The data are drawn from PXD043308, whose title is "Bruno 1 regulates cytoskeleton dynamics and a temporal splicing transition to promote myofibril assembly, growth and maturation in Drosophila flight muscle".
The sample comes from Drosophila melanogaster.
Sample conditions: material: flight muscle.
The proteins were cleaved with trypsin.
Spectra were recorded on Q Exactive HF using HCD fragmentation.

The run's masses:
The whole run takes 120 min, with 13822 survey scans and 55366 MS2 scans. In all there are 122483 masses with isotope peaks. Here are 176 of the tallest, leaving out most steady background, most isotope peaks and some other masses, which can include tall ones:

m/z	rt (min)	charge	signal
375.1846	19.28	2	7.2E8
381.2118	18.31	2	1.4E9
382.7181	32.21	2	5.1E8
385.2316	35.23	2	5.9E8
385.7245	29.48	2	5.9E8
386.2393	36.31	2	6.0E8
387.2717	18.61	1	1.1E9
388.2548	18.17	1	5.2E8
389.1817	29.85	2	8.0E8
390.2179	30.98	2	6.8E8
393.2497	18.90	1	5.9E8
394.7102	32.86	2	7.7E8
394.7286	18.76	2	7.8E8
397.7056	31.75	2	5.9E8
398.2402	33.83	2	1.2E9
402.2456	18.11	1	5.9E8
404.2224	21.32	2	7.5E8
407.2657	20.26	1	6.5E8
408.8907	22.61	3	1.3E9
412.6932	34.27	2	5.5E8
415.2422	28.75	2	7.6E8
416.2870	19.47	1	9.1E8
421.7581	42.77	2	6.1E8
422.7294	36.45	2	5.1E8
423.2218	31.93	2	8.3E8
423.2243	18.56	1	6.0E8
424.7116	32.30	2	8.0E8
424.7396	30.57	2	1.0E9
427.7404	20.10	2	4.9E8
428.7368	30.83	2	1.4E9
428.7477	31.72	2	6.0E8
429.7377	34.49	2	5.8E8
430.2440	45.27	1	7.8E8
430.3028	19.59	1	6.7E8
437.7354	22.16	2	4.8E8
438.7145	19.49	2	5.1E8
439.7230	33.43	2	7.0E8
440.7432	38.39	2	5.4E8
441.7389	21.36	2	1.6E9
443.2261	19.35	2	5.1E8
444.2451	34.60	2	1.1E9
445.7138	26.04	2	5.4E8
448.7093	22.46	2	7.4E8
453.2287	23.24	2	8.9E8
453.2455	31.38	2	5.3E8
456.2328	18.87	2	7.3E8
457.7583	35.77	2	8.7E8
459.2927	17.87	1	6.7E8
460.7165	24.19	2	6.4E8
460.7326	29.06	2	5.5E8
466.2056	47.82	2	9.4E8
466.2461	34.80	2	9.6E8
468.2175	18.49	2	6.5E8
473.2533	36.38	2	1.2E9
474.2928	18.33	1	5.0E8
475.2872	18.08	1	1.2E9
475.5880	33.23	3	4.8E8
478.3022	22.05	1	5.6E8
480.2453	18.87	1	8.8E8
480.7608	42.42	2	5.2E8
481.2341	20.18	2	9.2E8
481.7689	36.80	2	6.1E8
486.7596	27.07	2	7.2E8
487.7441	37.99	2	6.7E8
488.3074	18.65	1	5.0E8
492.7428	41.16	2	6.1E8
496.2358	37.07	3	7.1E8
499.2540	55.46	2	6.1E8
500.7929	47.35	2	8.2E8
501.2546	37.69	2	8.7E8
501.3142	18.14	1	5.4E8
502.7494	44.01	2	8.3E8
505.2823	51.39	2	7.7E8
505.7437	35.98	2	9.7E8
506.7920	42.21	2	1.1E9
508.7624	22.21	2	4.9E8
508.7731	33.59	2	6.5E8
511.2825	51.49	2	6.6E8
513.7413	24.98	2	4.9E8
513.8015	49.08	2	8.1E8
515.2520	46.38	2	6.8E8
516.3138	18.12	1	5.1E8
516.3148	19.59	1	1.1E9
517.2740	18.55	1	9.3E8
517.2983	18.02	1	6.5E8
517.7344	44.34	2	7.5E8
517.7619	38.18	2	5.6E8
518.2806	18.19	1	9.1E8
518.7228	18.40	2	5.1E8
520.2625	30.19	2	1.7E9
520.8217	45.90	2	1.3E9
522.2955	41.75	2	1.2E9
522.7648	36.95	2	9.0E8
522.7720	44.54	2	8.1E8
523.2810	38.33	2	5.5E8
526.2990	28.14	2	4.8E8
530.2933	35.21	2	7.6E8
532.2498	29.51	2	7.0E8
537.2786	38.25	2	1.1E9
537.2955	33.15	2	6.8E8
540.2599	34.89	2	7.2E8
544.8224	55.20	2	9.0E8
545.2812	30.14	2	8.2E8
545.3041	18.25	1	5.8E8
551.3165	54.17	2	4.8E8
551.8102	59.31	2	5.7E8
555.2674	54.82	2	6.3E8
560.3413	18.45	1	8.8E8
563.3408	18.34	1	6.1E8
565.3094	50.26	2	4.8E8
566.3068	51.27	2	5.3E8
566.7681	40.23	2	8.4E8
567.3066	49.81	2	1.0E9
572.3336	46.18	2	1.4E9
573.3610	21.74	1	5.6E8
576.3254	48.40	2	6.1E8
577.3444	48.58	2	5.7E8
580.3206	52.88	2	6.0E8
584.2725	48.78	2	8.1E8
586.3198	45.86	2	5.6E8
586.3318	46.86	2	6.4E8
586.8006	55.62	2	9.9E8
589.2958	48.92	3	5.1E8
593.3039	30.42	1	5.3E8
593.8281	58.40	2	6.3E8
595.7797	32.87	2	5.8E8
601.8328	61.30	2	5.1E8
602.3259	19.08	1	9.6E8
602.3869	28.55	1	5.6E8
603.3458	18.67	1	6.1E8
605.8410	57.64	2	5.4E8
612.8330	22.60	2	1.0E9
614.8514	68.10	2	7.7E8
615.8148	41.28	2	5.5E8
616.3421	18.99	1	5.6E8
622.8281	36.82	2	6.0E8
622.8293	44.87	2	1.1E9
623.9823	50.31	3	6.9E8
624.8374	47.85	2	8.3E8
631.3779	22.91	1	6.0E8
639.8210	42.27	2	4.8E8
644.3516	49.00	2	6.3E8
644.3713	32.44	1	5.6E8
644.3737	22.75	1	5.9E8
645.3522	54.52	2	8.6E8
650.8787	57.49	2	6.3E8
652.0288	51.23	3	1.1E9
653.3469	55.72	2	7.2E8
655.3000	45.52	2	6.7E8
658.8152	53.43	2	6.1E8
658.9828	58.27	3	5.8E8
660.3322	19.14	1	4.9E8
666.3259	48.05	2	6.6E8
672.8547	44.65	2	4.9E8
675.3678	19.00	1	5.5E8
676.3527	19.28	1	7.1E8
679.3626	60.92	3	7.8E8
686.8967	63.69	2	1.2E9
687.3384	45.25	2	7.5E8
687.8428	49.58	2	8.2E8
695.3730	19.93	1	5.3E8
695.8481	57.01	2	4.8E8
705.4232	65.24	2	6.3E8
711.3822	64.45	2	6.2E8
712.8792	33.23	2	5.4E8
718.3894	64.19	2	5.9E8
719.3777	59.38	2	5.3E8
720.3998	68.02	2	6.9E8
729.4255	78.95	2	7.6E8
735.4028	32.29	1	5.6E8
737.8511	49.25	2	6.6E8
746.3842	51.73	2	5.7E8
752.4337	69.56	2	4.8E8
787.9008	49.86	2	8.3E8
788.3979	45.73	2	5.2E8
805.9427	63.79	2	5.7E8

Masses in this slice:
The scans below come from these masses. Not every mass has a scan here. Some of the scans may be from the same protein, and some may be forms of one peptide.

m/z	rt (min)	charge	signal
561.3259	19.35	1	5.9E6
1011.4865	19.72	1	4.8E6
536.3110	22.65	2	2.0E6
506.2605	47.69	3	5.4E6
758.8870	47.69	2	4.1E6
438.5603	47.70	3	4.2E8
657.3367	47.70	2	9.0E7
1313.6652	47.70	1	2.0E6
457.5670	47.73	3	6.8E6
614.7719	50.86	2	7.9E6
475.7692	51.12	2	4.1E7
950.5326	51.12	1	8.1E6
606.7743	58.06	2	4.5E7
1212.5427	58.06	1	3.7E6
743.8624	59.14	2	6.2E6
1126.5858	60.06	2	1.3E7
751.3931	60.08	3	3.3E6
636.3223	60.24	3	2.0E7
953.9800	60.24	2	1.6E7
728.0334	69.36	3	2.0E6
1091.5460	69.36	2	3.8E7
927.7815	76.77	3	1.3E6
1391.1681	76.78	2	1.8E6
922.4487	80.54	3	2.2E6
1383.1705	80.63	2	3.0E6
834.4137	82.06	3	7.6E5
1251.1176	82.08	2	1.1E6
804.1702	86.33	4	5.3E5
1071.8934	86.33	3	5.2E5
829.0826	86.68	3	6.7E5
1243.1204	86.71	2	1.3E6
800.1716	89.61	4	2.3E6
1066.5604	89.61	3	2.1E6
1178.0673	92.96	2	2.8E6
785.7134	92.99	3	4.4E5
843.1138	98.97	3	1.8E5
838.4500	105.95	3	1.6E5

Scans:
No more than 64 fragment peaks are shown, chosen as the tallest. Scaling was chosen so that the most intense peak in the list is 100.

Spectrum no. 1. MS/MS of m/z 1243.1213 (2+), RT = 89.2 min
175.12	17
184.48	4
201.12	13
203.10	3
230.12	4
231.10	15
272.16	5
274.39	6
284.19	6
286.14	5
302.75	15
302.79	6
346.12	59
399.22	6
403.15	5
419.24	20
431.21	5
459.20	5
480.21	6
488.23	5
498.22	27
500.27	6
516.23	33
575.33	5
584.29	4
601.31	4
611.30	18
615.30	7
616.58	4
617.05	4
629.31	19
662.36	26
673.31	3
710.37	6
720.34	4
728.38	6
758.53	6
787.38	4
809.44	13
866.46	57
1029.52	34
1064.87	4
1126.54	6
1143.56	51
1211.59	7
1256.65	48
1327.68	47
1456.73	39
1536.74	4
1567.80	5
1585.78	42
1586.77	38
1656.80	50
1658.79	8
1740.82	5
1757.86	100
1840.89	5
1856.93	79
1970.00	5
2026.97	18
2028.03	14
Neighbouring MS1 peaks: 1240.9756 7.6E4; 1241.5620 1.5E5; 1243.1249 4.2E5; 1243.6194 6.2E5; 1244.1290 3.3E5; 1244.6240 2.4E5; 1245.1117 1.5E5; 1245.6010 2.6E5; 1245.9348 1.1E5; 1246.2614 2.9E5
Best candidate: TEDIGIVTAEEALNYGFSGVMLR (confidence 99%)
Peak identities:
| m/z | ion |
|---|---|
| 175.12 | y1 |
| 201.12 | internal VT |
| 203.10 | a2 |
| 231.10 | b2 |
| 272.16 | internal VTA |
| 286.14 | internal DIG |
| 346.12 | b3 |
| 399.22 | internal DIGI |
| 419.24 | y3 |
| 431.21 | a4 |
| 459.20 | b4 |
| 488.23 | a5 |
| 498.22 | b5-H2O |
| 516.23 | b5 |
| 575.33 | y5 |
| 611.30 | b6-H2O |
| 629.31 | b6 |
| 662.36 | y6 |
| 710.37 | b7-H2O |
| 728.38 | b7 |
| 809.44 | y7 |
| 866.46 | y8 |
| 1029.52 | b10 |
| 1126.54 | y10-NH3 |
| 1143.56 | y10 |
| 1211.59 | b12-H2O |
| 1256.65 | y11 |
| 1327.68 | y12 |
| 1456.73 | b14 |
| 1585.78 | y14 |
| 1656.80 | y15 |
| 1658.79 | b16-H2O |
| 1740.82 | y16-NH3 |
| 1757.86 | y16 |
| 1856.93 | y17 |
| 1970.00 | y18 |

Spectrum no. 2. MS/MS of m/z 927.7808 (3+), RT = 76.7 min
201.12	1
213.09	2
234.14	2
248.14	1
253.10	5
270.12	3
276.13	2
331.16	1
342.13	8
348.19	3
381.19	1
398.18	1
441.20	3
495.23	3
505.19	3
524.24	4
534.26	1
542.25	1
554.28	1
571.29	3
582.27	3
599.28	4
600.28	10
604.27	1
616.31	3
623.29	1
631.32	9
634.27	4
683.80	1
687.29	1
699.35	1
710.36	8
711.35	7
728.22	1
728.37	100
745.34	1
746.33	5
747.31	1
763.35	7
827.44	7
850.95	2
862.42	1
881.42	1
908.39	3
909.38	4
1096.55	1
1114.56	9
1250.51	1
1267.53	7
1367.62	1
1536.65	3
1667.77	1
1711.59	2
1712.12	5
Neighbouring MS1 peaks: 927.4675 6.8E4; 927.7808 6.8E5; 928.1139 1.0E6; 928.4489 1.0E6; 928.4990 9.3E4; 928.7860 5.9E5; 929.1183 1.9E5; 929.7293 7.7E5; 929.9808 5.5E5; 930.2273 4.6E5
Best candidate: QFSGPVM(ox)YPDEVTSLWTVPPWNSK (confidence 90%)
Peak identities:
| m/z | ion |
|---|---|
| 201.12 | internal VT |
| 213.09 | internal PD |
| 234.14 | y2 |
| 248.14 | a2 |
| 276.13 | b2 |
| 331.16 | y3-NH3 |
| 342.13 | internal PDE |
| 348.19 | y3 |
| 398.18 | internal PWN |
| 441.20 | internal PDEV |
| 495.23 | internal PPWN |
| 534.26 | y4 |
| 542.25 | internal PDEVT |
| 582.27 | internal PPWNS |
| 599.28 | b6-NH3 |
| 616.31 | b6 |
| 631.32 | y5 |
| 699.35 | b7-CH4SO |
| 710.36 | y6-H2O |
| 711.35 | y6-NH3 |
| 728.37 | y6 |
| 745.34 | b7-H2O |
| 746.33 | b7-NH3 |
| 763.35 | b7 |
| 827.44 | y7 |
| 908.39 | b8-H2O |
| 909.38 | b8-NH3 |
| 1096.55 | y9-H2O |
| 1114.56 | y9 |
| 1250.51 | b11-NH3 |
| 1267.53 | b11 |
| 1536.65 | b14-H2O |
| 1667.77 | b15 |

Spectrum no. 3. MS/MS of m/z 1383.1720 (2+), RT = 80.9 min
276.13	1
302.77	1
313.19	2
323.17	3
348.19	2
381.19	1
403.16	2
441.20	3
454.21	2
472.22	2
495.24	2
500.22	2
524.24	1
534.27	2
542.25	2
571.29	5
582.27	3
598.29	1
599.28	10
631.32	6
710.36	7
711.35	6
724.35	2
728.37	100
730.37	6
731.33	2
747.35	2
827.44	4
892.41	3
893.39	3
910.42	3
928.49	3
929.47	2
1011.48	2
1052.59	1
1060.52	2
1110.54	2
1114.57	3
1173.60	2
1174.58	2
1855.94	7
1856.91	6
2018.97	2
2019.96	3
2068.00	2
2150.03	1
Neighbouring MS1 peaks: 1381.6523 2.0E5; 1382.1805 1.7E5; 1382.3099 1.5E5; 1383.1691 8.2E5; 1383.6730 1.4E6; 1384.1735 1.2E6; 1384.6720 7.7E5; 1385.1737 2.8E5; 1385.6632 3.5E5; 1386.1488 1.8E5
Relative to scan 2, the neutral mass is about 15.99 Da lighter. The peaks in common include scan 2's b2, y3, y4, y5, y6, y7 and y9. Shifted by that mass: scan 2's b7 to 747.35.
Best candidate: QFSGPVMYPDEVTSLWTVPPWNSK (confidence 90%)
Peak identities:
| m/z | ion |
|---|---|
| 276.13 | b2 |
| 348.19 | y3 |
| 381.19 | internal PPW |
| 403.16 | b4-NH3 |
| 441.20 | internal PDEV |
| 495.24 | internal PPWN |
| 500.22 | b5-NH3 |
| 534.27 | y4 |
| 542.25 | internal PDEVT |
| 582.27 | internal PPWNS |
| 598.29 | b6-H2O |
| 599.28 | b6-NH3 |
| 631.32 | y5 |
| 710.36 | y6-H2O |
| 711.35 | y6-NH3 |
| 728.37 | y6 |
| 747.35 | b7 |
| 827.44 | y7 |
| 892.41 | b8-H2O |
| 893.39 | b8-NH3 |
| 910.42 | b8 |
| 928.49 | y8 |
| 1114.57 | y9 |
| 1855.94 | y16 |
| 2018.97 | y17 |
| 2019.96 | b18-H2O |
| 2150.03 | y18 |

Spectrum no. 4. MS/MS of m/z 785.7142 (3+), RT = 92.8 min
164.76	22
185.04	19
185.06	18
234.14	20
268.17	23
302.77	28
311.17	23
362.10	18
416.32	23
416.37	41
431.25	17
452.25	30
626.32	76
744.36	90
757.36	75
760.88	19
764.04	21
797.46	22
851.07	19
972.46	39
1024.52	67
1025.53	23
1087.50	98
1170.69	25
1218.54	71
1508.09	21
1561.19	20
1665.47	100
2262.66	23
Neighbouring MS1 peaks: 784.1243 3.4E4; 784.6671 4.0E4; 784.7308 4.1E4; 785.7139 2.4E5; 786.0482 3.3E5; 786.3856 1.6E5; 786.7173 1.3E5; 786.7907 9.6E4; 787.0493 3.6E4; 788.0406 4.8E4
Best candidate: PGGVSLDMPLGLMDDIYEFASK (confidence 90%)
Peak identities:
| m/z | ion |
|---|---|
| 234.14 | y2 |
| 268.17 | internal PLG |
| 311.17 | b4 |
| 362.10 | internal MDD |
| 452.25 | y4 |
| 626.32 | b7 |
| 744.36 | y6 |
| 757.36 | b8 |
| 972.46 | y8 |
| 1024.52 | b11 |
| 1087.50 | y9 |
| 1218.54 | y10 |

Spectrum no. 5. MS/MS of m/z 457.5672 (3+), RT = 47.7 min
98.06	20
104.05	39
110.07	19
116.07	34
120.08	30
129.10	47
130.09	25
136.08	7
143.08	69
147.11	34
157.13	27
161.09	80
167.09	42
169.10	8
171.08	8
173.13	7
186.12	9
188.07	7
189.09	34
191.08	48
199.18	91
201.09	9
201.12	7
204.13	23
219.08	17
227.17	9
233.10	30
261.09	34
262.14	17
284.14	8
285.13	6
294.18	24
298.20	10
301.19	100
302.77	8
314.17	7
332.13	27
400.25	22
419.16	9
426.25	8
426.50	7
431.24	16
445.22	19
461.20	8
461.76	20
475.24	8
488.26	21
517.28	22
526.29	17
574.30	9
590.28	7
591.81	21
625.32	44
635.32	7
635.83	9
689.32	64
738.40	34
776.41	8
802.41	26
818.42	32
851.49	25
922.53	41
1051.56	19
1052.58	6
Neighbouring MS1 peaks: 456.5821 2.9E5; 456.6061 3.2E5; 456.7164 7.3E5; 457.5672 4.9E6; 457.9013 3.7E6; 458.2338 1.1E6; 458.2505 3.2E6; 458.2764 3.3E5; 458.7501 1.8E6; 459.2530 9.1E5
Best candidate: TSMEALIHH(cam)FK (confidence 50%); alternatively TSMEALIH(cam)HFK (confidence 25%)
The site of the modification is ambiguous.
Peak identities (first sequence):
| m/z | ion |
|---|---|
| 104.05 | immonium M |
| 110.07 | immonium H |
| 120.08 | immonium F |
| 129.10 | y1-H2O |
| 130.09 | y1-NH3 |
| 147.11 | y1 |
| 161.09 | a2 |
| 171.08 | b2-H2O |
| 189.09 | b2 |
| 294.18 | y2 |
| 419.16 | internal SMEA |
| 426.25 | y6 2+ |
| 461.76 | y7 2+ |
| 488.26 | y3 |
| 517.28 | y8-H2O 2+ |
| 526.29 | y8 2+ |
| 591.81 | y9 2+ |
| 625.32 | y4 |
| 635.32 | y10 2+ |
| 738.40 | y5 |
| 851.49 | y6 |
| 922.53 | y7 |
| 1051.56 | y8 |

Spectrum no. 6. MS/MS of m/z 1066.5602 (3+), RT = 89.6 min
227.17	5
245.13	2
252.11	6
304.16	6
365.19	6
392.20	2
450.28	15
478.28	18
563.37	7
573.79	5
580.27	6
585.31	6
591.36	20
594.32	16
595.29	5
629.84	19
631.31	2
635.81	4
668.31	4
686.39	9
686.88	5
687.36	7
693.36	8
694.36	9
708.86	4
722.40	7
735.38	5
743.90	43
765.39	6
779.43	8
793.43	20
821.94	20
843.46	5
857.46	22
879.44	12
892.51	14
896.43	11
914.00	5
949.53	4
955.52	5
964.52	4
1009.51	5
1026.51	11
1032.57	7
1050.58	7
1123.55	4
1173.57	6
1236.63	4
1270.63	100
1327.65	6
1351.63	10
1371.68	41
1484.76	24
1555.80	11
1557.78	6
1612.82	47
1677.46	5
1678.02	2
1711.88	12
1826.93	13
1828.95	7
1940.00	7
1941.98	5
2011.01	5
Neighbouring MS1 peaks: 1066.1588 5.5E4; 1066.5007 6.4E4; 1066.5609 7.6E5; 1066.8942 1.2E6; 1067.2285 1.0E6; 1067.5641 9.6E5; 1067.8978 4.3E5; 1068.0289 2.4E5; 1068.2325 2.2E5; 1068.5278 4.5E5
Best candidate: ILNHIMAVGTHALDVGALTPFFWLFEER (confidence 99%)
Peak identities:
| m/z | ion |
|---|---|
| 227.17 | b2 |
| 245.13 | internal PF |
| 252.11 | internal NH |
| 304.16 | y2 |
| 365.19 | internal LNH |
| 392.20 | internal PFF |
| 450.28 | a4 |
| 478.28 | b4 |
| 563.37 | a5 |
| 580.27 | y4 |
| 585.31 | b11-H2O 2+ |
| 591.36 | b5 |
| 594.32 | b11 2+ |
| 629.84 | b12 2+ |
| 635.81 | y9 2+ |
| 686.39 | b13 2+ |
| 693.36 | y5 |
| 722.40 | b6 |
| 735.38 | b14-NH3 2+ |
| 743.90 | b14 2+ |
| 793.43 | b7 |
| 821.94 | b16 2+ |
| 857.46 | b17 2+ |
| 879.44 | y6 |
| 892.51 | b8 |
| 914.00 | b18 2+ |
| 949.53 | b9 |
| 955.52 | b19-H2O 2+ |
| 964.52 | b19 2+ |
| 1026.51 | y7 |
| 1032.57 | b10-H2O |
| 1050.58 | b10 |
| 1173.57 | y8 |
| 1270.63 | y9 |
| 1371.68 | y10 |
| 1484.76 | y11 |
| 1555.80 | y12 |
| 1612.82 | y13 |
| 1711.88 | y14 |
| 1826.93 | y15 |
| 1940.00 | y16 |

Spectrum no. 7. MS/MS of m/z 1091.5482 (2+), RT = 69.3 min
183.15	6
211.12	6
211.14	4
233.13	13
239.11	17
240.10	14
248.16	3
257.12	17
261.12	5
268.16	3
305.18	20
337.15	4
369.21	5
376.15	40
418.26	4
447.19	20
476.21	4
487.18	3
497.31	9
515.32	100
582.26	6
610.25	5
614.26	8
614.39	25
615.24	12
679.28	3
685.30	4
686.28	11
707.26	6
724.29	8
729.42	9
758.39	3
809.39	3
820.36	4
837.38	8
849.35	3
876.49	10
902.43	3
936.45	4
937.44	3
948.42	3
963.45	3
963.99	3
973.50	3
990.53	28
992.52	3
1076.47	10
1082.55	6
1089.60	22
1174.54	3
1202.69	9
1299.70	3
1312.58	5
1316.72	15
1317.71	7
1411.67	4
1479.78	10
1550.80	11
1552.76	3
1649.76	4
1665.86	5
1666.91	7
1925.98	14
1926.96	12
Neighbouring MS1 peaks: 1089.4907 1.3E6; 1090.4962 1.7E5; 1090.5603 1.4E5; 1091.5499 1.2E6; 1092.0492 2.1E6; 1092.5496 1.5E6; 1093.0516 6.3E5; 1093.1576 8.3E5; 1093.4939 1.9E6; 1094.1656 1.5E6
Best candidate: QQPYDAYNLVNFDVPIGTK (confidence 99%)
Peak identities:
| m/z | ion |
|---|---|
| 183.15 | internal PI-CO |
| 211.14 | internal PI |
| 233.13 | internal PY-CO |
| 239.11 | b2-H2O |
| 240.10 | b2-NH3 |
| 248.16 | y2 |
| 257.12 | b2 |
| 261.12 | internal PY |
| 268.16 | internal PIG |
| 305.18 | y3 |
| 337.15 | b3-NH3 |
| 369.21 | internal PIGT |
| 376.15 | internal PYD |
| 418.26 | y4 |
| 447.19 | internal PYDA |
| 476.21 | internal VNFD |
| 497.31 | y5-H2O |
| 515.32 | y5 |
| 610.25 | internal PYDAY |
| 614.26 | b5-H2O |
| 614.39 | y6 |
| 615.24 | b5-NH3 |
| 685.30 | b6-H2O |
| 686.28 | b6-NH3 |
| 724.29 | internal PYDAYN |
| 729.42 | y7 |
| 849.35 | b7-NH3 |
| 876.49 | y8 |
| 973.50 | y9-NH3 |
| 990.53 | y9 |
| 1076.47 | b9-NH3 |
| 1082.55 | precursor-H2O 2+ |
| 1089.60 | y10 |
| 1174.54 | b10-H2O |
| 1202.69 | y11 |
| 1299.70 | y12-NH3 |
| 1316.72 | y12 |
| 1479.78 | y13 |
| 1649.76 | b14-H2O |
| 1665.86 | y15 |
| 1925.98 | y17 |

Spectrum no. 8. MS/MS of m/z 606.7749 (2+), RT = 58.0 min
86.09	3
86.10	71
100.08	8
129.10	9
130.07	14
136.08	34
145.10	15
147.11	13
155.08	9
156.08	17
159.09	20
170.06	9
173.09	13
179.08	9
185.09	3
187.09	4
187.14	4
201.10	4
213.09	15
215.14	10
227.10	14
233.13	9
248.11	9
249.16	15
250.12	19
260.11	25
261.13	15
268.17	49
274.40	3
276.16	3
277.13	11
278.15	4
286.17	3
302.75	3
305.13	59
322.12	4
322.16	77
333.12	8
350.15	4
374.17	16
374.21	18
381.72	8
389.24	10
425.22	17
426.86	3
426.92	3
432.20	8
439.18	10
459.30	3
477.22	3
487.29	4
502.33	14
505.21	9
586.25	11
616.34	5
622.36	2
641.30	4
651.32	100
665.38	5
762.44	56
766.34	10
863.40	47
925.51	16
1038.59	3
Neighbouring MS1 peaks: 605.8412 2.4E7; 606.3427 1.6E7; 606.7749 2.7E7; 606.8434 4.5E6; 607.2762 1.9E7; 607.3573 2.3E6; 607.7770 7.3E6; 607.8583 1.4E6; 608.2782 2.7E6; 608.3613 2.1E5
Best candidate: WYPDPEFMK (confidence 99%)
Peak identities:
| m/z | ion |
|---|---|
| 129.10 | y1-H2O |
| 136.08 | immonium Y |
| 147.11 | y1 |
| 159.09 | immonium W |
| 261.13 | y2-NH3 |
| 278.15 | y2 |
| 322.16 | a2 |
| 350.15 | b2 |
| 374.17 | internal PEF |
| 425.22 | y3 |
| 432.20 | y7 2+ |
| 439.18 | internal PDPE |
| 505.21 | internal PEFM |
| 586.25 | internal PDPEF |
| 651.32 | y5 |
| 766.34 | y6 |
| 863.40 | y7 |
Likely co-fragmented peptide: ATLYPYLLEK/2 at m/z 605.84, with b2 173.09, y2 276.16, y3 389.24, y4 502.33, y6 762.44, y8 1038.59

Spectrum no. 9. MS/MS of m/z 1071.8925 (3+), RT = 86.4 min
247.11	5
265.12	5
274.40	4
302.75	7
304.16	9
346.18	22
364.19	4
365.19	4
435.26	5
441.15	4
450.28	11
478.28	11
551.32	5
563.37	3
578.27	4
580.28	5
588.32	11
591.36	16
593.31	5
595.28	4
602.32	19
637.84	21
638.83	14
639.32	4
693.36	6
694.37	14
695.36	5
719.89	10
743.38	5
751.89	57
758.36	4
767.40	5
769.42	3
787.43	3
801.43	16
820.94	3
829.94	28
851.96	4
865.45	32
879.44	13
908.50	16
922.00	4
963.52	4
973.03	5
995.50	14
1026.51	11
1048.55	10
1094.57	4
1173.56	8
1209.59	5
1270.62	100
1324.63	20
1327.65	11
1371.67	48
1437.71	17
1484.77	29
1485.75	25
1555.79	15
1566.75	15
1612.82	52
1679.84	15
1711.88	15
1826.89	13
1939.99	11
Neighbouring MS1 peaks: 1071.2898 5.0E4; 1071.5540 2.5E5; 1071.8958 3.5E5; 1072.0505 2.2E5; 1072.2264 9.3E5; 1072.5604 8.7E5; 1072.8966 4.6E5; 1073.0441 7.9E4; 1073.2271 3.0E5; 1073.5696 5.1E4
Relative to scan 6, this peptide measures about 16.00 Da heavier. The peaks in common include scan 6's y9, y10, y11, y12, y13, y14, y15 and y16. Shifted by that mass, divided by the ion's charge: scan 6's b8 to 908.50, b11 2+ to 602.32, b12 2+ to 637.84, b13 2+ to 694.37, b14 2+ to 751.89.
Best candidate: ILNHIM(ox)AVGTHALDVGALTPFFWLFEER (confidence 99%)
Peak identities:
| m/z | ion |
|---|---|
| 304.16 | y2 |
| 346.18 | internal TPF |
| 365.19 | internal LNH |
| 450.28 | a4 |
| 478.28 | b4 |
| 563.37 | a5 |
| 580.28 | y4 |
| 591.36 | b5 |
| 593.31 | b11-H2O 2+ |
| 602.32 | b11 2+ |
| 637.84 | b12 2+ |
| 693.36 | y5 |
| 694.37 | b13 2+ |
| 743.38 | b14-NH3 2+ |
| 751.89 | b14 2+ |
| 801.43 | b15 2+ |
| 820.94 | b16-H2O 2+ |
| 829.94 | b16 2+ |
| 865.45 | b17 2+ |
| 879.44 | y6 |
| 908.50 | b8 |
| 922.00 | b18 2+ |
| 963.52 | b19-H2O 2+ |
| 1026.51 | y7 |
| 1048.55 | b10-H2O |
| 1094.57 | b21 2+ |
| 1173.56 | y8 |
| 1270.62 | y9 |
| 1371.67 | y10 |
| 1484.77 | y11 |
| 1485.75 | b14-NH3 |
| 1555.79 | y12 |
| 1612.82 | y13 |
| 1711.88 | y14 |
| 1826.89 | y15 |
| 1939.99 | y16 |
Likely co-fragmented peptide: YTVVLELDDVVETDAGLYK/2 at m/z 1071.55, with b2 265.12, b3 364.19, y5 551.32, y7 767.40, y11 1209.59, y12 1324.63, y13 1437.71, y14 1566.75, y15 1679.84

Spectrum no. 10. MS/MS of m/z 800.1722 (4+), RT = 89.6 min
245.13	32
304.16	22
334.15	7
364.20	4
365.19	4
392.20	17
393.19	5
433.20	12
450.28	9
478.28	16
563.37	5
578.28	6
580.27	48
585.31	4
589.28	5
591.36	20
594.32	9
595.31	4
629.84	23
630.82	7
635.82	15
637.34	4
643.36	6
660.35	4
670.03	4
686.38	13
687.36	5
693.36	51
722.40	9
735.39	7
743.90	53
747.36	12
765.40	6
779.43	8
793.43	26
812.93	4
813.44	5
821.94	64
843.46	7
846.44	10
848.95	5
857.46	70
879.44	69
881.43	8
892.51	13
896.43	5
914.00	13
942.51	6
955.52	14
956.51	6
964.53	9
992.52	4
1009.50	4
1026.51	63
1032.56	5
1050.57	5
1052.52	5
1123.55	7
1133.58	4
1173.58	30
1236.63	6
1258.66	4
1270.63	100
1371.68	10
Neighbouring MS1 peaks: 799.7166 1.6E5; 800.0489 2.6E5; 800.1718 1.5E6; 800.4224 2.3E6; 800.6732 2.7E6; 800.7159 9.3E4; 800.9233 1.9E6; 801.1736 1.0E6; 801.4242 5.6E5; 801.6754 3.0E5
The same neutral mass as scan 6, in a different charge state and at about the same time. Shared peaks include that scan's y4, y5, y6, y7, y8, y9, y9 2+ and y10.
Best candidate: ILNHIMAVGTHALDVGALTPFFWLFEER (confidence 99%)
Peak identities:
| m/z | ion |
|---|---|
| 245.13 | internal PF |
| 304.16 | y2 |
| 334.15 | internal FW |
| 365.19 | internal LNH |
| 392.20 | internal PFF |
| 433.20 | y3 |
| 450.28 | a4 |
| 478.28 | b4 |
| 563.37 | a5 |
| 578.28 | internal PFFW |
| 580.27 | y4 |
| 585.31 | b11-H2O 2+ |
| 591.36 | b5 |
| 594.32 | b11 2+ |
| 629.84 | b12 2+ |
| 635.82 | y9 2+ |
| 643.36 | b19 3+ |
| 686.38 | b13 2+ |
| 693.36 | y5 |
| 722.40 | b6 |
| 735.39 | b14-NH3 2+ |
| 743.90 | b14 2+ |
| 793.43 | b7 |
| 812.93 | b16-H2O 2+ |
| 813.44 | b16-NH3 2+ |
| 821.94 | b16 2+ |
| 848.95 | b17-NH3 2+ |
| 857.46 | b17 2+ |
| 879.44 | y6 |
| 892.51 | b8 |
| 914.00 | b18 2+ |
| 955.52 | b19-H2O 2+ |
| 964.53 | b19 2+ |
| 1026.51 | y7 |
| 1032.56 | b10-H2O |
| 1050.57 | b10 |
| 1173.58 | y8 |
| 1258.66 | b12 |
| 1270.63 | y9 |
| 1371.68 | y10 |

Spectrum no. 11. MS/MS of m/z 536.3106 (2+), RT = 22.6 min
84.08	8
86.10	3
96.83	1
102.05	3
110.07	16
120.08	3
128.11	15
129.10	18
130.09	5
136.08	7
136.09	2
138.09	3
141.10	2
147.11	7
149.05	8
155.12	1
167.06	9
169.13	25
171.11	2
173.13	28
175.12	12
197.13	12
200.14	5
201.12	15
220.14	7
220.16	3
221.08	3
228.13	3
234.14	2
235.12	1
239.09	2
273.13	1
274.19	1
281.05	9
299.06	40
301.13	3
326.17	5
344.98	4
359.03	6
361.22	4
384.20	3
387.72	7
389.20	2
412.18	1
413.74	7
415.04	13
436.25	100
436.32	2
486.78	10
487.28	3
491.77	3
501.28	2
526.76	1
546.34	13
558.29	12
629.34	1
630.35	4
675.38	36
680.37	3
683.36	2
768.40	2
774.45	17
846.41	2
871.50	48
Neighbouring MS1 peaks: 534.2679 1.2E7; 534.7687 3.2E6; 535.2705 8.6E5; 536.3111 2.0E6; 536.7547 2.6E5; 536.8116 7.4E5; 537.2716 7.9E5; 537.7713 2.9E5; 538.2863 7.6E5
Best candidate: VTPVEK(cam)SVR (confidence 75%)
Peak identities:
| m/z | ion |
|---|---|
| 102.05 | immonium E |
| 169.13 | internal PV-CO |
| 173.13 | a2 |
| 175.12 | y1 |
| 197.13 | internal PV |
| 201.12 | b2 |
| 274.19 | y2 |
| 326.17 | internal PVE |
| 361.22 | y3 |
| 387.72 | y6 2+ |
| 436.25 | y7 2+ |
| 486.78 | y8 2+ |
| 546.34 | y4 |
| 675.38 | y5 |
| 774.45 | y6 |
| 871.50 | y7 |

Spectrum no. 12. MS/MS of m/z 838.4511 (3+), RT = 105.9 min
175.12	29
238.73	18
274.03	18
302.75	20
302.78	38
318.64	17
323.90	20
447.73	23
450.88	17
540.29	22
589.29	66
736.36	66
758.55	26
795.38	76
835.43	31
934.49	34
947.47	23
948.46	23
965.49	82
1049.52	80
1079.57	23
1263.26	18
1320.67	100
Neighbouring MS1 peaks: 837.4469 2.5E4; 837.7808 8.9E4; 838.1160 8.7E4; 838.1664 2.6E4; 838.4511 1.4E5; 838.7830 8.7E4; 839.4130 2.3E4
Best candidate: QHMLADVVAIIGTLDVVFGEIDR at M+2 (confidence 90%)
Peak identities:
| m/z | ion |
|---|---|
| 175.12 | y1 |
| 447.73 | b8 2+ |
| 589.29 | y5 |
| 736.36 | y6 |
| 795.38 | b7 |
| 835.43 | y7 |
| 934.49 | y8 |
| 947.47 | b9-H2O |
| 948.46 | b9-NH3 |
| 965.49 | b9 |
| 1049.52 | y9 |
| 1320.67 | y12 |

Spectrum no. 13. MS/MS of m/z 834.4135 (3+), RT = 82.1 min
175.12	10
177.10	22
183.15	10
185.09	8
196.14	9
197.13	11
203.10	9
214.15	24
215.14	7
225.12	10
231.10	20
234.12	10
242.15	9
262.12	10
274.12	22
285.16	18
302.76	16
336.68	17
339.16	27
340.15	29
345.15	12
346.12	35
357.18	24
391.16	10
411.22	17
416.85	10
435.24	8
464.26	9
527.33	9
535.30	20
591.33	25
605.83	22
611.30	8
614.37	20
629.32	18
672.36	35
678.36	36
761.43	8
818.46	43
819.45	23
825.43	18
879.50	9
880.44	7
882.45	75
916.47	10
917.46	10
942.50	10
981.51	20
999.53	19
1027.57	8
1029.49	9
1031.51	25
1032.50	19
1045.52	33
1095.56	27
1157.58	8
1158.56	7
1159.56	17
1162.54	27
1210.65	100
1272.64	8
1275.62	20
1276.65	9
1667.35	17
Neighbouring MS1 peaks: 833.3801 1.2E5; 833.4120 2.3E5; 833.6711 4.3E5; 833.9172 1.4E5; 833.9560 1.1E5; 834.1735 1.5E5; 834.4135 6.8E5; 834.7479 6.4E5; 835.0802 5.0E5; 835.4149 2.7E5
Against scan 1, the neutral mass is about 15.99 Da heavier. Shared peaks include that scan's b2, b3, b6 and y1. Moved by the same mass: scan 1's y3 to 435.24, y5 to 591.33, y6 to 678.36, y7 to 825.43, y8 to 882.45.
Best candidate: TEDIGIVTAEEALNYGFSGVM(ox)LR (confidence 99%)
Peak identities:
| m/z | ion |
|---|---|
| 175.12 | y1 |
| 203.10 | a2 |
| 231.10 | b2 |
| 346.12 | b3 |
| 435.24 | y3 |
| 527.33 | y5-CH4SO |
| 591.33 | y5 |
| 611.30 | b6-H2O |
| 614.37 | y6-CH4SO |
| 629.32 | b6 |
| 678.36 | y6 |
| 761.43 | y7-CH4SO |
| 818.46 | y8-CH4SO |
| 825.43 | y7 |
| 882.45 | y8 |
| 981.51 | y9-CH4SO |
| 1029.49 | b10 |
| 1045.52 | y9 |
| 1095.56 | y10-CH4SO |
| 1158.56 | b11 |
| 1159.56 | y10 |
| 1272.64 | y11 |

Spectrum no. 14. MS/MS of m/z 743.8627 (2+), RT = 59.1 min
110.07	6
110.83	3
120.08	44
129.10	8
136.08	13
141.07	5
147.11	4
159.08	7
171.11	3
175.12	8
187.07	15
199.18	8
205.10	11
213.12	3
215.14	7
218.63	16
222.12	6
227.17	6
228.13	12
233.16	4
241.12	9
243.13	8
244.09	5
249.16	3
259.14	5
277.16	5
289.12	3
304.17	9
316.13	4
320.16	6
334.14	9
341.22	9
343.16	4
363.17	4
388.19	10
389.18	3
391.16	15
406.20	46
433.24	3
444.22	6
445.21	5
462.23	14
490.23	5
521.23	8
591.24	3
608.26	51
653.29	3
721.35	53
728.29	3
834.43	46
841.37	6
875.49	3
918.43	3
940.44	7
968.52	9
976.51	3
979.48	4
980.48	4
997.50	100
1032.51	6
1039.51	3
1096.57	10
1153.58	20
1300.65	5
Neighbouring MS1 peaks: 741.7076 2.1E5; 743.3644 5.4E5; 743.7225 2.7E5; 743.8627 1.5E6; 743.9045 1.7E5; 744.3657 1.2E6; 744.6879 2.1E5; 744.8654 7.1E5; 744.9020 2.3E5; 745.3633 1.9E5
Best candidate: GEFGVYLISDGSSR (confidence 99%)
Peak identities:
| m/z | ion |
|---|---|
| 120.08 | immonium F |
| 136.08 | immonium Y |
| 159.08 | a2 |
| 175.12 | y1 |
| 187.07 | b2 |
| 199.18 | internal LI-CO |
| 205.10 | internal FG |
| 227.17 | internal LI |
| 249.16 | internal YL-CO |
| 277.16 | internal YL |
| 304.17 | internal FGV |
| 316.13 | b3-H2O |
| 320.16 | internal GVY |
| 334.14 | b3 |
| 363.17 | a4 |
| 388.19 | y4-H2O |
| 391.16 | b4 |
| 406.20 | y4 |
| 433.24 | internal GVYL |
| 462.23 | a5 |
| 490.23 | b5 |
| 521.23 | y5 |
| 591.24 | y6-NH3 |
| 608.26 | y6 |
| 653.29 | b6 |
| 721.35 | y7 |
| 834.43 | y8 |
| 979.48 | y9-H2O |
| 980.48 | y9-H2O iso1 |
| 997.50 | y9 |
| 1096.57 | y10 |
| 1153.58 | y11 |
| 1300.65 | y12 |

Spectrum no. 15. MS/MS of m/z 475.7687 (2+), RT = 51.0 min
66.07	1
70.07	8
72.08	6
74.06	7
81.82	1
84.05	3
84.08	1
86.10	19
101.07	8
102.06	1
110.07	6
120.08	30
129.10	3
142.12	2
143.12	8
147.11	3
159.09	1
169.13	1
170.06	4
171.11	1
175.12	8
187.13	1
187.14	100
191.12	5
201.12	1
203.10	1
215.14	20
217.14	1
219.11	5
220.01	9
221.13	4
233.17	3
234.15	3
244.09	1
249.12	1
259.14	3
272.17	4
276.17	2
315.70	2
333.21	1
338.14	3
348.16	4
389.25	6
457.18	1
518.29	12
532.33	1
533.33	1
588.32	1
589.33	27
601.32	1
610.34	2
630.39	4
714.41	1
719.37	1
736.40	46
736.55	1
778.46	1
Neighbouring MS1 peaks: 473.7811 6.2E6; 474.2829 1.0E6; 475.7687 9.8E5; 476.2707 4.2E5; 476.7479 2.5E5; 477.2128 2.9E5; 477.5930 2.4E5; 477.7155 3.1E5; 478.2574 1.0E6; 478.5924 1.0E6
Best candidate: TLFAEITR (confidence 99%)
Peak identities:
| m/z | ion |
|---|---|
| 74.06 | a1 |
| 84.05 | immonium E-H2O |
| 86.10 | immonium L/I |
| 102.06 | immonium E |
| 120.08 | immonium F |
| 175.12 | y1 |
| 187.14 | a2 |
| 191.12 | internal FA-CO |
| 215.14 | b2 |
| 219.11 | internal FA |
| 259.14 | y2-NH3 |
| 276.17 | y2 |
| 348.16 | internal FAE |
| 389.25 | y3 |
| 518.29 | y4 |
| 589.33 | y5 |
| 719.37 | y6-NH3 |
| 736.40 | y6 |

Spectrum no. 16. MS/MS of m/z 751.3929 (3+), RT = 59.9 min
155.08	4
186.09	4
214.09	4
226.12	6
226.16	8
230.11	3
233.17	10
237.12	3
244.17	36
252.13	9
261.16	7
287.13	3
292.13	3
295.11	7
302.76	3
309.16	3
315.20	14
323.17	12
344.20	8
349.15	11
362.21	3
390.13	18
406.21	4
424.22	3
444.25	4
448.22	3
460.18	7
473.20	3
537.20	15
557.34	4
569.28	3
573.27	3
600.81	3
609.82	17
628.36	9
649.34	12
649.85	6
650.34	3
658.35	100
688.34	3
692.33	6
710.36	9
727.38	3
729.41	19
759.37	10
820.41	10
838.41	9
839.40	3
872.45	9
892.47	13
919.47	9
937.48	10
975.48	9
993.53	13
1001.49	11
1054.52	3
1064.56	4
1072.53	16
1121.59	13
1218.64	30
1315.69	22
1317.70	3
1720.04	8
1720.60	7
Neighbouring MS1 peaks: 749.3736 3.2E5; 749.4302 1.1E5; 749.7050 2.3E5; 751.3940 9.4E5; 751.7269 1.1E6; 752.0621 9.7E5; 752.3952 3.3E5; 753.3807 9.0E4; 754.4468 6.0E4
Best candidate: LFTQGYQVPPGATYTAIEAPK (confidence 99%)
Peak identities:
| m/z | ion |
|---|---|
| 155.08 | internal PG |
| 186.09 | internal QG |
| 226.12 | internal PGA |
| 226.16 | y2-H2O |
| 230.11 | internal TQ |
| 233.17 | a2 |
| 244.17 | y2 |
| 252.13 | internal PPG |
| 261.16 | b2 |
| 287.13 | internal TQG |
| 292.13 | internal YQ |
| 315.20 | y3 |
| 323.17 | internal PPGA |
| 344.20 | b3-H2O |
| 349.15 | internal QGY |
| 362.21 | b3 |
| 424.22 | internal PPGAT |
| 444.25 | y4 |
| 448.22 | internal GYQV |
| 557.34 | y5 |
| 600.81 | y12-H2O 2+ |
| 609.82 | y12 2+ |
| 628.36 | y6 |
| 649.34 | y13-H2O 2+ |
| 658.35 | y13 2+ |
| 692.33 | b6-H2O |
| 710.36 | b6 |
| 729.41 | y7 |
| 820.41 | b7-H2O |
| 838.41 | b7 |
| 892.47 | y8 |
| 919.47 | b8-H2O |
| 937.48 | b8 |
| 993.53 | y9 |
| 1064.56 | y10 |
| 1121.59 | y11 |
| 1218.64 | y12 |
| 1315.69 | y13 |

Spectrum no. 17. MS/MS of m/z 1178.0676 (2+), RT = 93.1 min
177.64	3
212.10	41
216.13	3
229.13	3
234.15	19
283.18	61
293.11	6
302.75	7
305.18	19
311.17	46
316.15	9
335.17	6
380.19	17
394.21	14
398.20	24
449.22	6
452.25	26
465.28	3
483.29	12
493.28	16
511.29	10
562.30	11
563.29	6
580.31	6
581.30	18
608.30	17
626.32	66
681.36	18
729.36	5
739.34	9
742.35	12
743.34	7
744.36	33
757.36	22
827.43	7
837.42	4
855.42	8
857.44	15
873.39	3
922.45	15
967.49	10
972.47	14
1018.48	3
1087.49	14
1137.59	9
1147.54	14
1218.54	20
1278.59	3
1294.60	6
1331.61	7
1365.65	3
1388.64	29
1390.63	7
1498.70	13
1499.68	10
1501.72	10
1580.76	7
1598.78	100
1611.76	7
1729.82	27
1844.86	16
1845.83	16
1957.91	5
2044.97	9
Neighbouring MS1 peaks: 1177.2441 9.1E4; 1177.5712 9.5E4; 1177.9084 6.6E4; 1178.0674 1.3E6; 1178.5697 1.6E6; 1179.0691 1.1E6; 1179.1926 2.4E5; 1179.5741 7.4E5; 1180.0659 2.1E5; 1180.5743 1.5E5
The same neutral mass as scan 4, in a different charge state and at about the same time. The peaks in common include scan 4's b7, b8, y2, y4, y6, y8, y9 and y10.
Best candidate: PGGVSLDMPLGLMDDIYEFASK (confidence 99%)
Peak identities:
| m/z | ion |
|---|---|
| 212.10 | b3 |
| 216.13 | y2-H2O |
| 234.15 | y2 |
| 283.18 | a4 |
| 293.11 | internal YE |
| 305.18 | y3 |
| 311.17 | b4 |
| 316.15 | internal SLD |
| 380.19 | b5-H2O |
| 398.20 | b5 |
| 452.25 | y4 |
| 483.29 | a6 |
| 493.28 | b6-H2O |
| 511.29 | b6 |
| 563.29 | y5-H2O |
| 581.30 | y5 |
| 608.30 | b7-H2O |
| 626.32 | b7 |
| 729.36 | a8 |
| 739.34 | b8-H2O |
| 742.35 | y13-H2O 2+ |
| 744.36 | y6 |
| 757.36 | b8 |
| 857.44 | y7 |
| 967.49 | b10 |
| 972.47 | y8 |
| 1087.49 | y9 |
| 1137.59 | b12 |
| 1218.54 | y10 |
| 1331.61 | y11 |
| 1365.65 | b14-H2O |
| 1388.64 | y12 |
| 1498.70 | b15 |
| 1501.72 | y13 |
| 1580.76 | y14-H2O |
| 1598.78 | y14 |
| 1611.76 | b16 |
| 1729.82 | y15 |
| 1844.86 | y16 |
| 1957.91 | y17 |
| 2044.97 | y18 |

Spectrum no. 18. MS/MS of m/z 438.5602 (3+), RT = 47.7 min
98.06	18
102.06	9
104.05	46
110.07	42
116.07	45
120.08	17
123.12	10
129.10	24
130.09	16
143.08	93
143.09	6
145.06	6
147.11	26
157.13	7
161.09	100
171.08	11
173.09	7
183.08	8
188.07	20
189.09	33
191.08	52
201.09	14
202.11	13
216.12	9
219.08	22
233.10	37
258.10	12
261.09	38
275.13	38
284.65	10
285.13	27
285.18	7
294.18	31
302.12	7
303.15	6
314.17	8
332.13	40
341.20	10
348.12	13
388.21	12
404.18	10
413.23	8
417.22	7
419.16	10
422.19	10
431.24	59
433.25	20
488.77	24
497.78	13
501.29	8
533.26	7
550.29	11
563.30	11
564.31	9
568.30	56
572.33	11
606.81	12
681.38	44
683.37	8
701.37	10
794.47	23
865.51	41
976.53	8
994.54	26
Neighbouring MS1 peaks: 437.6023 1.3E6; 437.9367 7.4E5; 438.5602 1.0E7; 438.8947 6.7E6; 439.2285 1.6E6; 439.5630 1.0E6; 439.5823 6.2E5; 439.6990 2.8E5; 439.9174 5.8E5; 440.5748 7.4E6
Best candidate: TSMEALIHHFK (confidence 99%)
Peak identities:
| m/z | ion |
|---|---|
| 102.06 | immonium E |
| 104.05 | immonium M |
| 110.07 | immonium H |
| 120.08 | immonium F |
| 129.10 | y1-H2O |
| 130.09 | y1-NH3 |
| 147.11 | y1 |
| 161.09 | a2 |
| 171.08 | b2-H2O |
| 173.09 | internal EA-CO |
| 183.08 | internal EA-H2O |
| 189.09 | b2 |
| 191.08 | internal SM-CO |
| 201.09 | internal EA |
| 216.12 | y3 2+ |
| 219.08 | internal SM |
| 233.10 | internal ME-CO |
| 261.09 | internal ME |
| 275.13 | internal HH |
| 284.65 | y4 2+ |
| 285.13 | internal HF |
| 294.18 | y2 |
| 302.12 | b3-H2O |
| 314.17 | internal EAL |
| 332.13 | internal MEA |
| 341.20 | y5 2+ |
| 348.12 | internal SME |
| 388.21 | internal IHH |
| 413.23 | y3-H2O |
| 419.16 | internal SMEA |
| 422.19 | internal HHF |
| 431.24 | y3 |
| 433.25 | y7 2+ |
| 488.77 | y8-H2O 2+ |
| 497.78 | y8 2+ |
| 501.29 | internal LIHH |
| 550.29 | y4-H2O |
| 563.30 | y9 2+ |
| 568.30 | y4 |
| 606.81 | y10 2+ |
| 681.38 | y5 |
| 794.47 | y6 |
| 865.51 | y7 |
| 976.53 | y8-H2O |
| 994.54 | y8 |

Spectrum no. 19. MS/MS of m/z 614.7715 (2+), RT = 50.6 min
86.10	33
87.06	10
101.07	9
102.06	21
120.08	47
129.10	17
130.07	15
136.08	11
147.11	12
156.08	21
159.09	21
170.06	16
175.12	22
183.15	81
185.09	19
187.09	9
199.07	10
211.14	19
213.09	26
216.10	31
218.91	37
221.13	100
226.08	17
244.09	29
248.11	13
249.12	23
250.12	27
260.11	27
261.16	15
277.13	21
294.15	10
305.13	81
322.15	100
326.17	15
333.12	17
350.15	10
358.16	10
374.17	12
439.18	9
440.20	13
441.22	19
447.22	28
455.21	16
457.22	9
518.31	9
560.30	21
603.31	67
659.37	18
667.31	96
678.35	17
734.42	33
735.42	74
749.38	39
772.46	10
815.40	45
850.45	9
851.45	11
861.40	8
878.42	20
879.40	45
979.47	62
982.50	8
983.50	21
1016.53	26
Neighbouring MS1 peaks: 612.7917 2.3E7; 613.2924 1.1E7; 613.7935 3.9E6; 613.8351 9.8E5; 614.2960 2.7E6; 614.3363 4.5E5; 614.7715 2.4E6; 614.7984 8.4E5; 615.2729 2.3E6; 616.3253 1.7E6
Relative to scan 8, the neutral mass is about 15.99 Da heavier. Recurring here: scan 8's b2 and y1. Moved by the same mass, divided by the ion's charge: that scan's y2 to 294.15, y3 to 441.22, y5 to 667.31, y7 to 879.40, y7 2+ to 440.20.
Best candidate: WYPDPEFM(ox)K (confidence 99%)
Peak identities:
| m/z | ion |
|---|---|
| 102.06 | immonium E |
| 120.08 | immonium F |
| 129.10 | y1-H2O |
| 136.08 | immonium Y |
| 147.11 | y1 |
| 159.09 | immonium W |
| 294.15 | y2 |
| 322.15 | a2 |
| 350.15 | b2 |
| 374.17 | internal PEF |
| 439.18 | internal PDPE |
| 440.20 | y7 2+ |
| 441.22 | y3 |
| 603.31 | y5-CH4SO |
| 667.31 | y5 |
| 815.40 | y7-CH4SO |
| 879.40 | y7 |

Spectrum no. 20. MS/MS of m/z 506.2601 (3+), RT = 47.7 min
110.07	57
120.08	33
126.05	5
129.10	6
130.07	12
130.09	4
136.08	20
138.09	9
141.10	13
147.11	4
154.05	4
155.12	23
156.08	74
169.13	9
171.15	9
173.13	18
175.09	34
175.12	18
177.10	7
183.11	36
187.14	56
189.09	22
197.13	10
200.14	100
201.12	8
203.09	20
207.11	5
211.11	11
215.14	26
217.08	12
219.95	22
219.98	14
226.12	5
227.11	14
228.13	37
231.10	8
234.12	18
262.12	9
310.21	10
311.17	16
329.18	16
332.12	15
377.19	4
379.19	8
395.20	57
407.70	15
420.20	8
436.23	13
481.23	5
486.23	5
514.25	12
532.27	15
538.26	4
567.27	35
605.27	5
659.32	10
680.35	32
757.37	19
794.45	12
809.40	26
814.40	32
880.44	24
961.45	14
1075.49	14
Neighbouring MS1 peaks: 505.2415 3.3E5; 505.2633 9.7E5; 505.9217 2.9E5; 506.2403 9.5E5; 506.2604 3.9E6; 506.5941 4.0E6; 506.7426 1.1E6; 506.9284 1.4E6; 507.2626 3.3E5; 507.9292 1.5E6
Best candidate: NLTLNFGPQHPAAH (confidence 99%)
Peak identities:
| m/z | ion |
|---|---|
| 110.07 | immonium H |
| 120.08 | immonium F |
| 156.08 | y1 |
| 187.14 | internal LT-CO |
| 197.13 | internal LT-H2O |
| 200.14 | a2 |
| 211.11 | b2-NH3 |
| 215.14 | internal LT |
| 226.12 | internal PQ |
| 227.11 | y2 |
| 228.13 | b2 |
| 234.12 | internal NF-CO |
| 262.12 | internal NF |
| 311.17 | b3-H2O |
| 329.18 | b3 |
| 377.19 | y4-H2O |
| 379.19 | y7 2+ |
| 395.20 | y4 |
| 407.70 | y8 2+ |
| 420.20 | internal GPQH |
| 481.23 | y9 2+ |
| 532.27 | y5 |
| 538.26 | y10 2+ |
| 757.37 | y7 |
| 814.40 | y8 |

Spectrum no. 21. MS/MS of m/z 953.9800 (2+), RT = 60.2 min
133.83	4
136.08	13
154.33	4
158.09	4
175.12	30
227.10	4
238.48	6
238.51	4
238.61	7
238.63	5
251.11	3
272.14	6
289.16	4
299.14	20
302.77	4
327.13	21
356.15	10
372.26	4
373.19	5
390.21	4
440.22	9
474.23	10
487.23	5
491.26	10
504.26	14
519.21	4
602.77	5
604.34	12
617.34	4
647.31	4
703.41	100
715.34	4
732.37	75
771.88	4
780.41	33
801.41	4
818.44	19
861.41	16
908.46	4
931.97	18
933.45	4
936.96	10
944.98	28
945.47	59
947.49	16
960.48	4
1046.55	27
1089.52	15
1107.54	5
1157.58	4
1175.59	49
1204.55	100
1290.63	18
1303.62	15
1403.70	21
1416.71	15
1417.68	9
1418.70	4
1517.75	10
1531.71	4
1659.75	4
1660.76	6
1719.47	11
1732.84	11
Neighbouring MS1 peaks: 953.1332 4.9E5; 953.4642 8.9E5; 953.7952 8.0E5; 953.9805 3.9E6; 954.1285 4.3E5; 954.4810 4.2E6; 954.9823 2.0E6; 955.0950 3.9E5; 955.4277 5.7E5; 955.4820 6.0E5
Best candidate: FAERLDEVEDVLTTNR (confidence 99%)
Peak identities:
| m/z | ion |
|---|---|
| 158.09 | y1-NH3 |
| 175.12 | y1 |
| 272.14 | y2-NH3 |
| 289.16 | y2 |
| 373.19 | y3-NH3 |
| 390.21 | y3 |
| 474.23 | y4-NH3 |
| 487.23 | b4-NH3 |
| 491.26 | y4 |
| 504.26 | b4 |
| 602.77 | b10 2+ |
| 604.34 | y5 |
| 617.34 | b5 |
| 703.41 | y6 |
| 715.34 | b6-NH3 |
| 732.37 | b6 |
| 771.88 | y13-NH3 2+ |
| 780.41 | y13 2+ |
| 801.41 | y7-NH3 |
| 818.44 | y7 |
| 861.41 | b7 |
| 944.98 | precursor-H2O 2+ |
| 945.47 | precursor-NH3 2+ |
| 947.49 | y8 |
| 960.48 | b8 |
| 1046.55 | y9 |
| 1089.52 | b9 |
| 1157.58 | y10-H2O |
| 1175.59 | y10 |
| 1204.55 | b10 |
| 1290.63 | y11 |
| 1303.62 | b11 |
| 1403.70 | y12 |
| 1416.71 | b12 |
| 1517.75 | b13 |
| 1732.84 | b15 |

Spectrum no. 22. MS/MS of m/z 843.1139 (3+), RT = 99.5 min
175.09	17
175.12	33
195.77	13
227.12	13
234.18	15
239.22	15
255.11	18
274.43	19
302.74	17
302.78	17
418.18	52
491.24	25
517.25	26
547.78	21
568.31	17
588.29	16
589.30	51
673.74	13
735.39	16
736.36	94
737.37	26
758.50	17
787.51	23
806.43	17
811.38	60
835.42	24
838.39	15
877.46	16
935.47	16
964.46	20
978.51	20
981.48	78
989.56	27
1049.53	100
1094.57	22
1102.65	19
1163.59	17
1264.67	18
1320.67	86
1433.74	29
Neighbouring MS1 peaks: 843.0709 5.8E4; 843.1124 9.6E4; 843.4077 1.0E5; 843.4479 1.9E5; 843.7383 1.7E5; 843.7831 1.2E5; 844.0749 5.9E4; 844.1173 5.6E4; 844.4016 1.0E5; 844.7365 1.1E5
Best candidate: QHM(ox)LADVVAIIGTLDVVFGEIDR (confidence 90%)
Peak identities:
| m/z | ion |
|---|---|
| 175.12 | y1 |
| 255.11 | b4-NH3 2+ |
| 491.24 | b9 2+ |
| 547.78 | b10 2+ |
| 589.30 | y5 |
| 736.36 | y6 |
| 811.38 | b7 |
| 835.42 | y7 |
| 964.46 | b9-NH3 |
| 981.48 | b9 |
| 1049.53 | y9 |
| 1094.57 | b10 |
| 1264.67 | b12 |
| 1320.67 | y12 |
| 1433.74 | y13 |

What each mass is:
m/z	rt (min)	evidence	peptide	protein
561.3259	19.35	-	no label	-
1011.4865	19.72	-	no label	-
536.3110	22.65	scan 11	VTPVEK(cam)SVR (uncertain)	ND-49, if the peptide is right
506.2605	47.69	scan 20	NLTLNFGPQHPAAH	ND-49
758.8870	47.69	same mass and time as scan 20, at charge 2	NLTLNFGPQHPAAH	ND-49
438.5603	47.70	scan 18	TSMEALIHHFK	ND-49
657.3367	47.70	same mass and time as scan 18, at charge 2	TSMEALIHHFK	ND-49
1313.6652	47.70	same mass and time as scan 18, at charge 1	TSMEALIHHFK	ND-49
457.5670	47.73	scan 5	TSMEALIHH(cam)FK (uncertain)	ND-49, if the peptide is right
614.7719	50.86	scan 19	WYPDPEFM(ox)K	ND-49
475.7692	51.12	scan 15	TLFAEITR	ND-49
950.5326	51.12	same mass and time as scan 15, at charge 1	TLFAEITR	ND-49
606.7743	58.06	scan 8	WYPDPEFMK	ND-49
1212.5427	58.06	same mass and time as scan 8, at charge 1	WYPDPEFMK	ND-49
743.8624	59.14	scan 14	GEFGVYLISDGSSR	ND-49
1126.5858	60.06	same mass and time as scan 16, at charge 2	LFTQGYQVPPGATYTAIEAPK	ND-49
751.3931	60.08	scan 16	LFTQGYQVPPGATYTAIEAPK	ND-49
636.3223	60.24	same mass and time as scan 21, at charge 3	FAERLDEVEDVLTTNR	ND-49
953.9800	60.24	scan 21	FAERLDEVEDVLTTNR	ND-49
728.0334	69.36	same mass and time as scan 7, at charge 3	QQPYDAYNLVNFDVPIGTK	ND-49
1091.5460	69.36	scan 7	QQPYDAYNLVNFDVPIGTK	ND-49
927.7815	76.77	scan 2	QFSGPVM(ox)YPDEVTSLWTVPPWNSK	ND-49
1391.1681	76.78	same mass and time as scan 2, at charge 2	QFSGPVM(ox)YPDEVTSLWTVPPWNSK	ND-49
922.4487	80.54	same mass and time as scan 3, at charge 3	QFSGPVMYPDEVTSLWTVPPWNSK	ND-49
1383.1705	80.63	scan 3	QFSGPVMYPDEVTSLWTVPPWNSK	ND-49
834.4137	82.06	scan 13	TEDIGIVTAEEALNYGFSGVM(ox)LR	ND-49
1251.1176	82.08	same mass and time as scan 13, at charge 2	TEDIGIVTAEEALNYGFSGVM(ox)LR	ND-49
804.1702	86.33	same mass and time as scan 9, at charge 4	ILNHIM(ox)AVGTHALDVGALTPFFWLFEER	ND-49
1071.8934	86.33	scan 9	ILNHIM(ox)AVGTHALDVGALTPFFWLFEER	ND-49
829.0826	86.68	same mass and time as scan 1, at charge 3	TEDIGIVTAEEALNYGFSGVMLR	ND-49
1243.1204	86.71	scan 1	TEDIGIVTAEEALNYGFSGVMLR	ND-49
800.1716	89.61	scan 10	ILNHIMAVGTHALDVGALTPFFWLFEER	ND-49
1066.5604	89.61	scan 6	ILNHIMAVGTHALDVGALTPFFWLFEER	ND-49
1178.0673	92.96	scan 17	PGGVSLDMPLGLMDDIYEFASK	ND-49
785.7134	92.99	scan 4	PGGVSLDMPLGLMDDIYEFASK	ND-49
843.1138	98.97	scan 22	QHM(ox)LADVVAIIGTLDVVFGEIDR	ND-49
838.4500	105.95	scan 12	QHMLADVVAIIGTLDVVFGEIDR at M+2	ND-49

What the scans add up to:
- Scans 1, 2, 3, 4, 6, 7, 8, 9, 10, 12, 13, 14, 15, 16, 17, 18, 19, 20, 21 and 22: 13 peptides of Complex I-49kD (ND-49, Q9V4E0). These scans cover residues 42-74, 84-97, 177-212, 234-271, 277-299, 310-328, 378-423 and 446-468 of its 468 residues. Scans 5 and 11 may belong here too.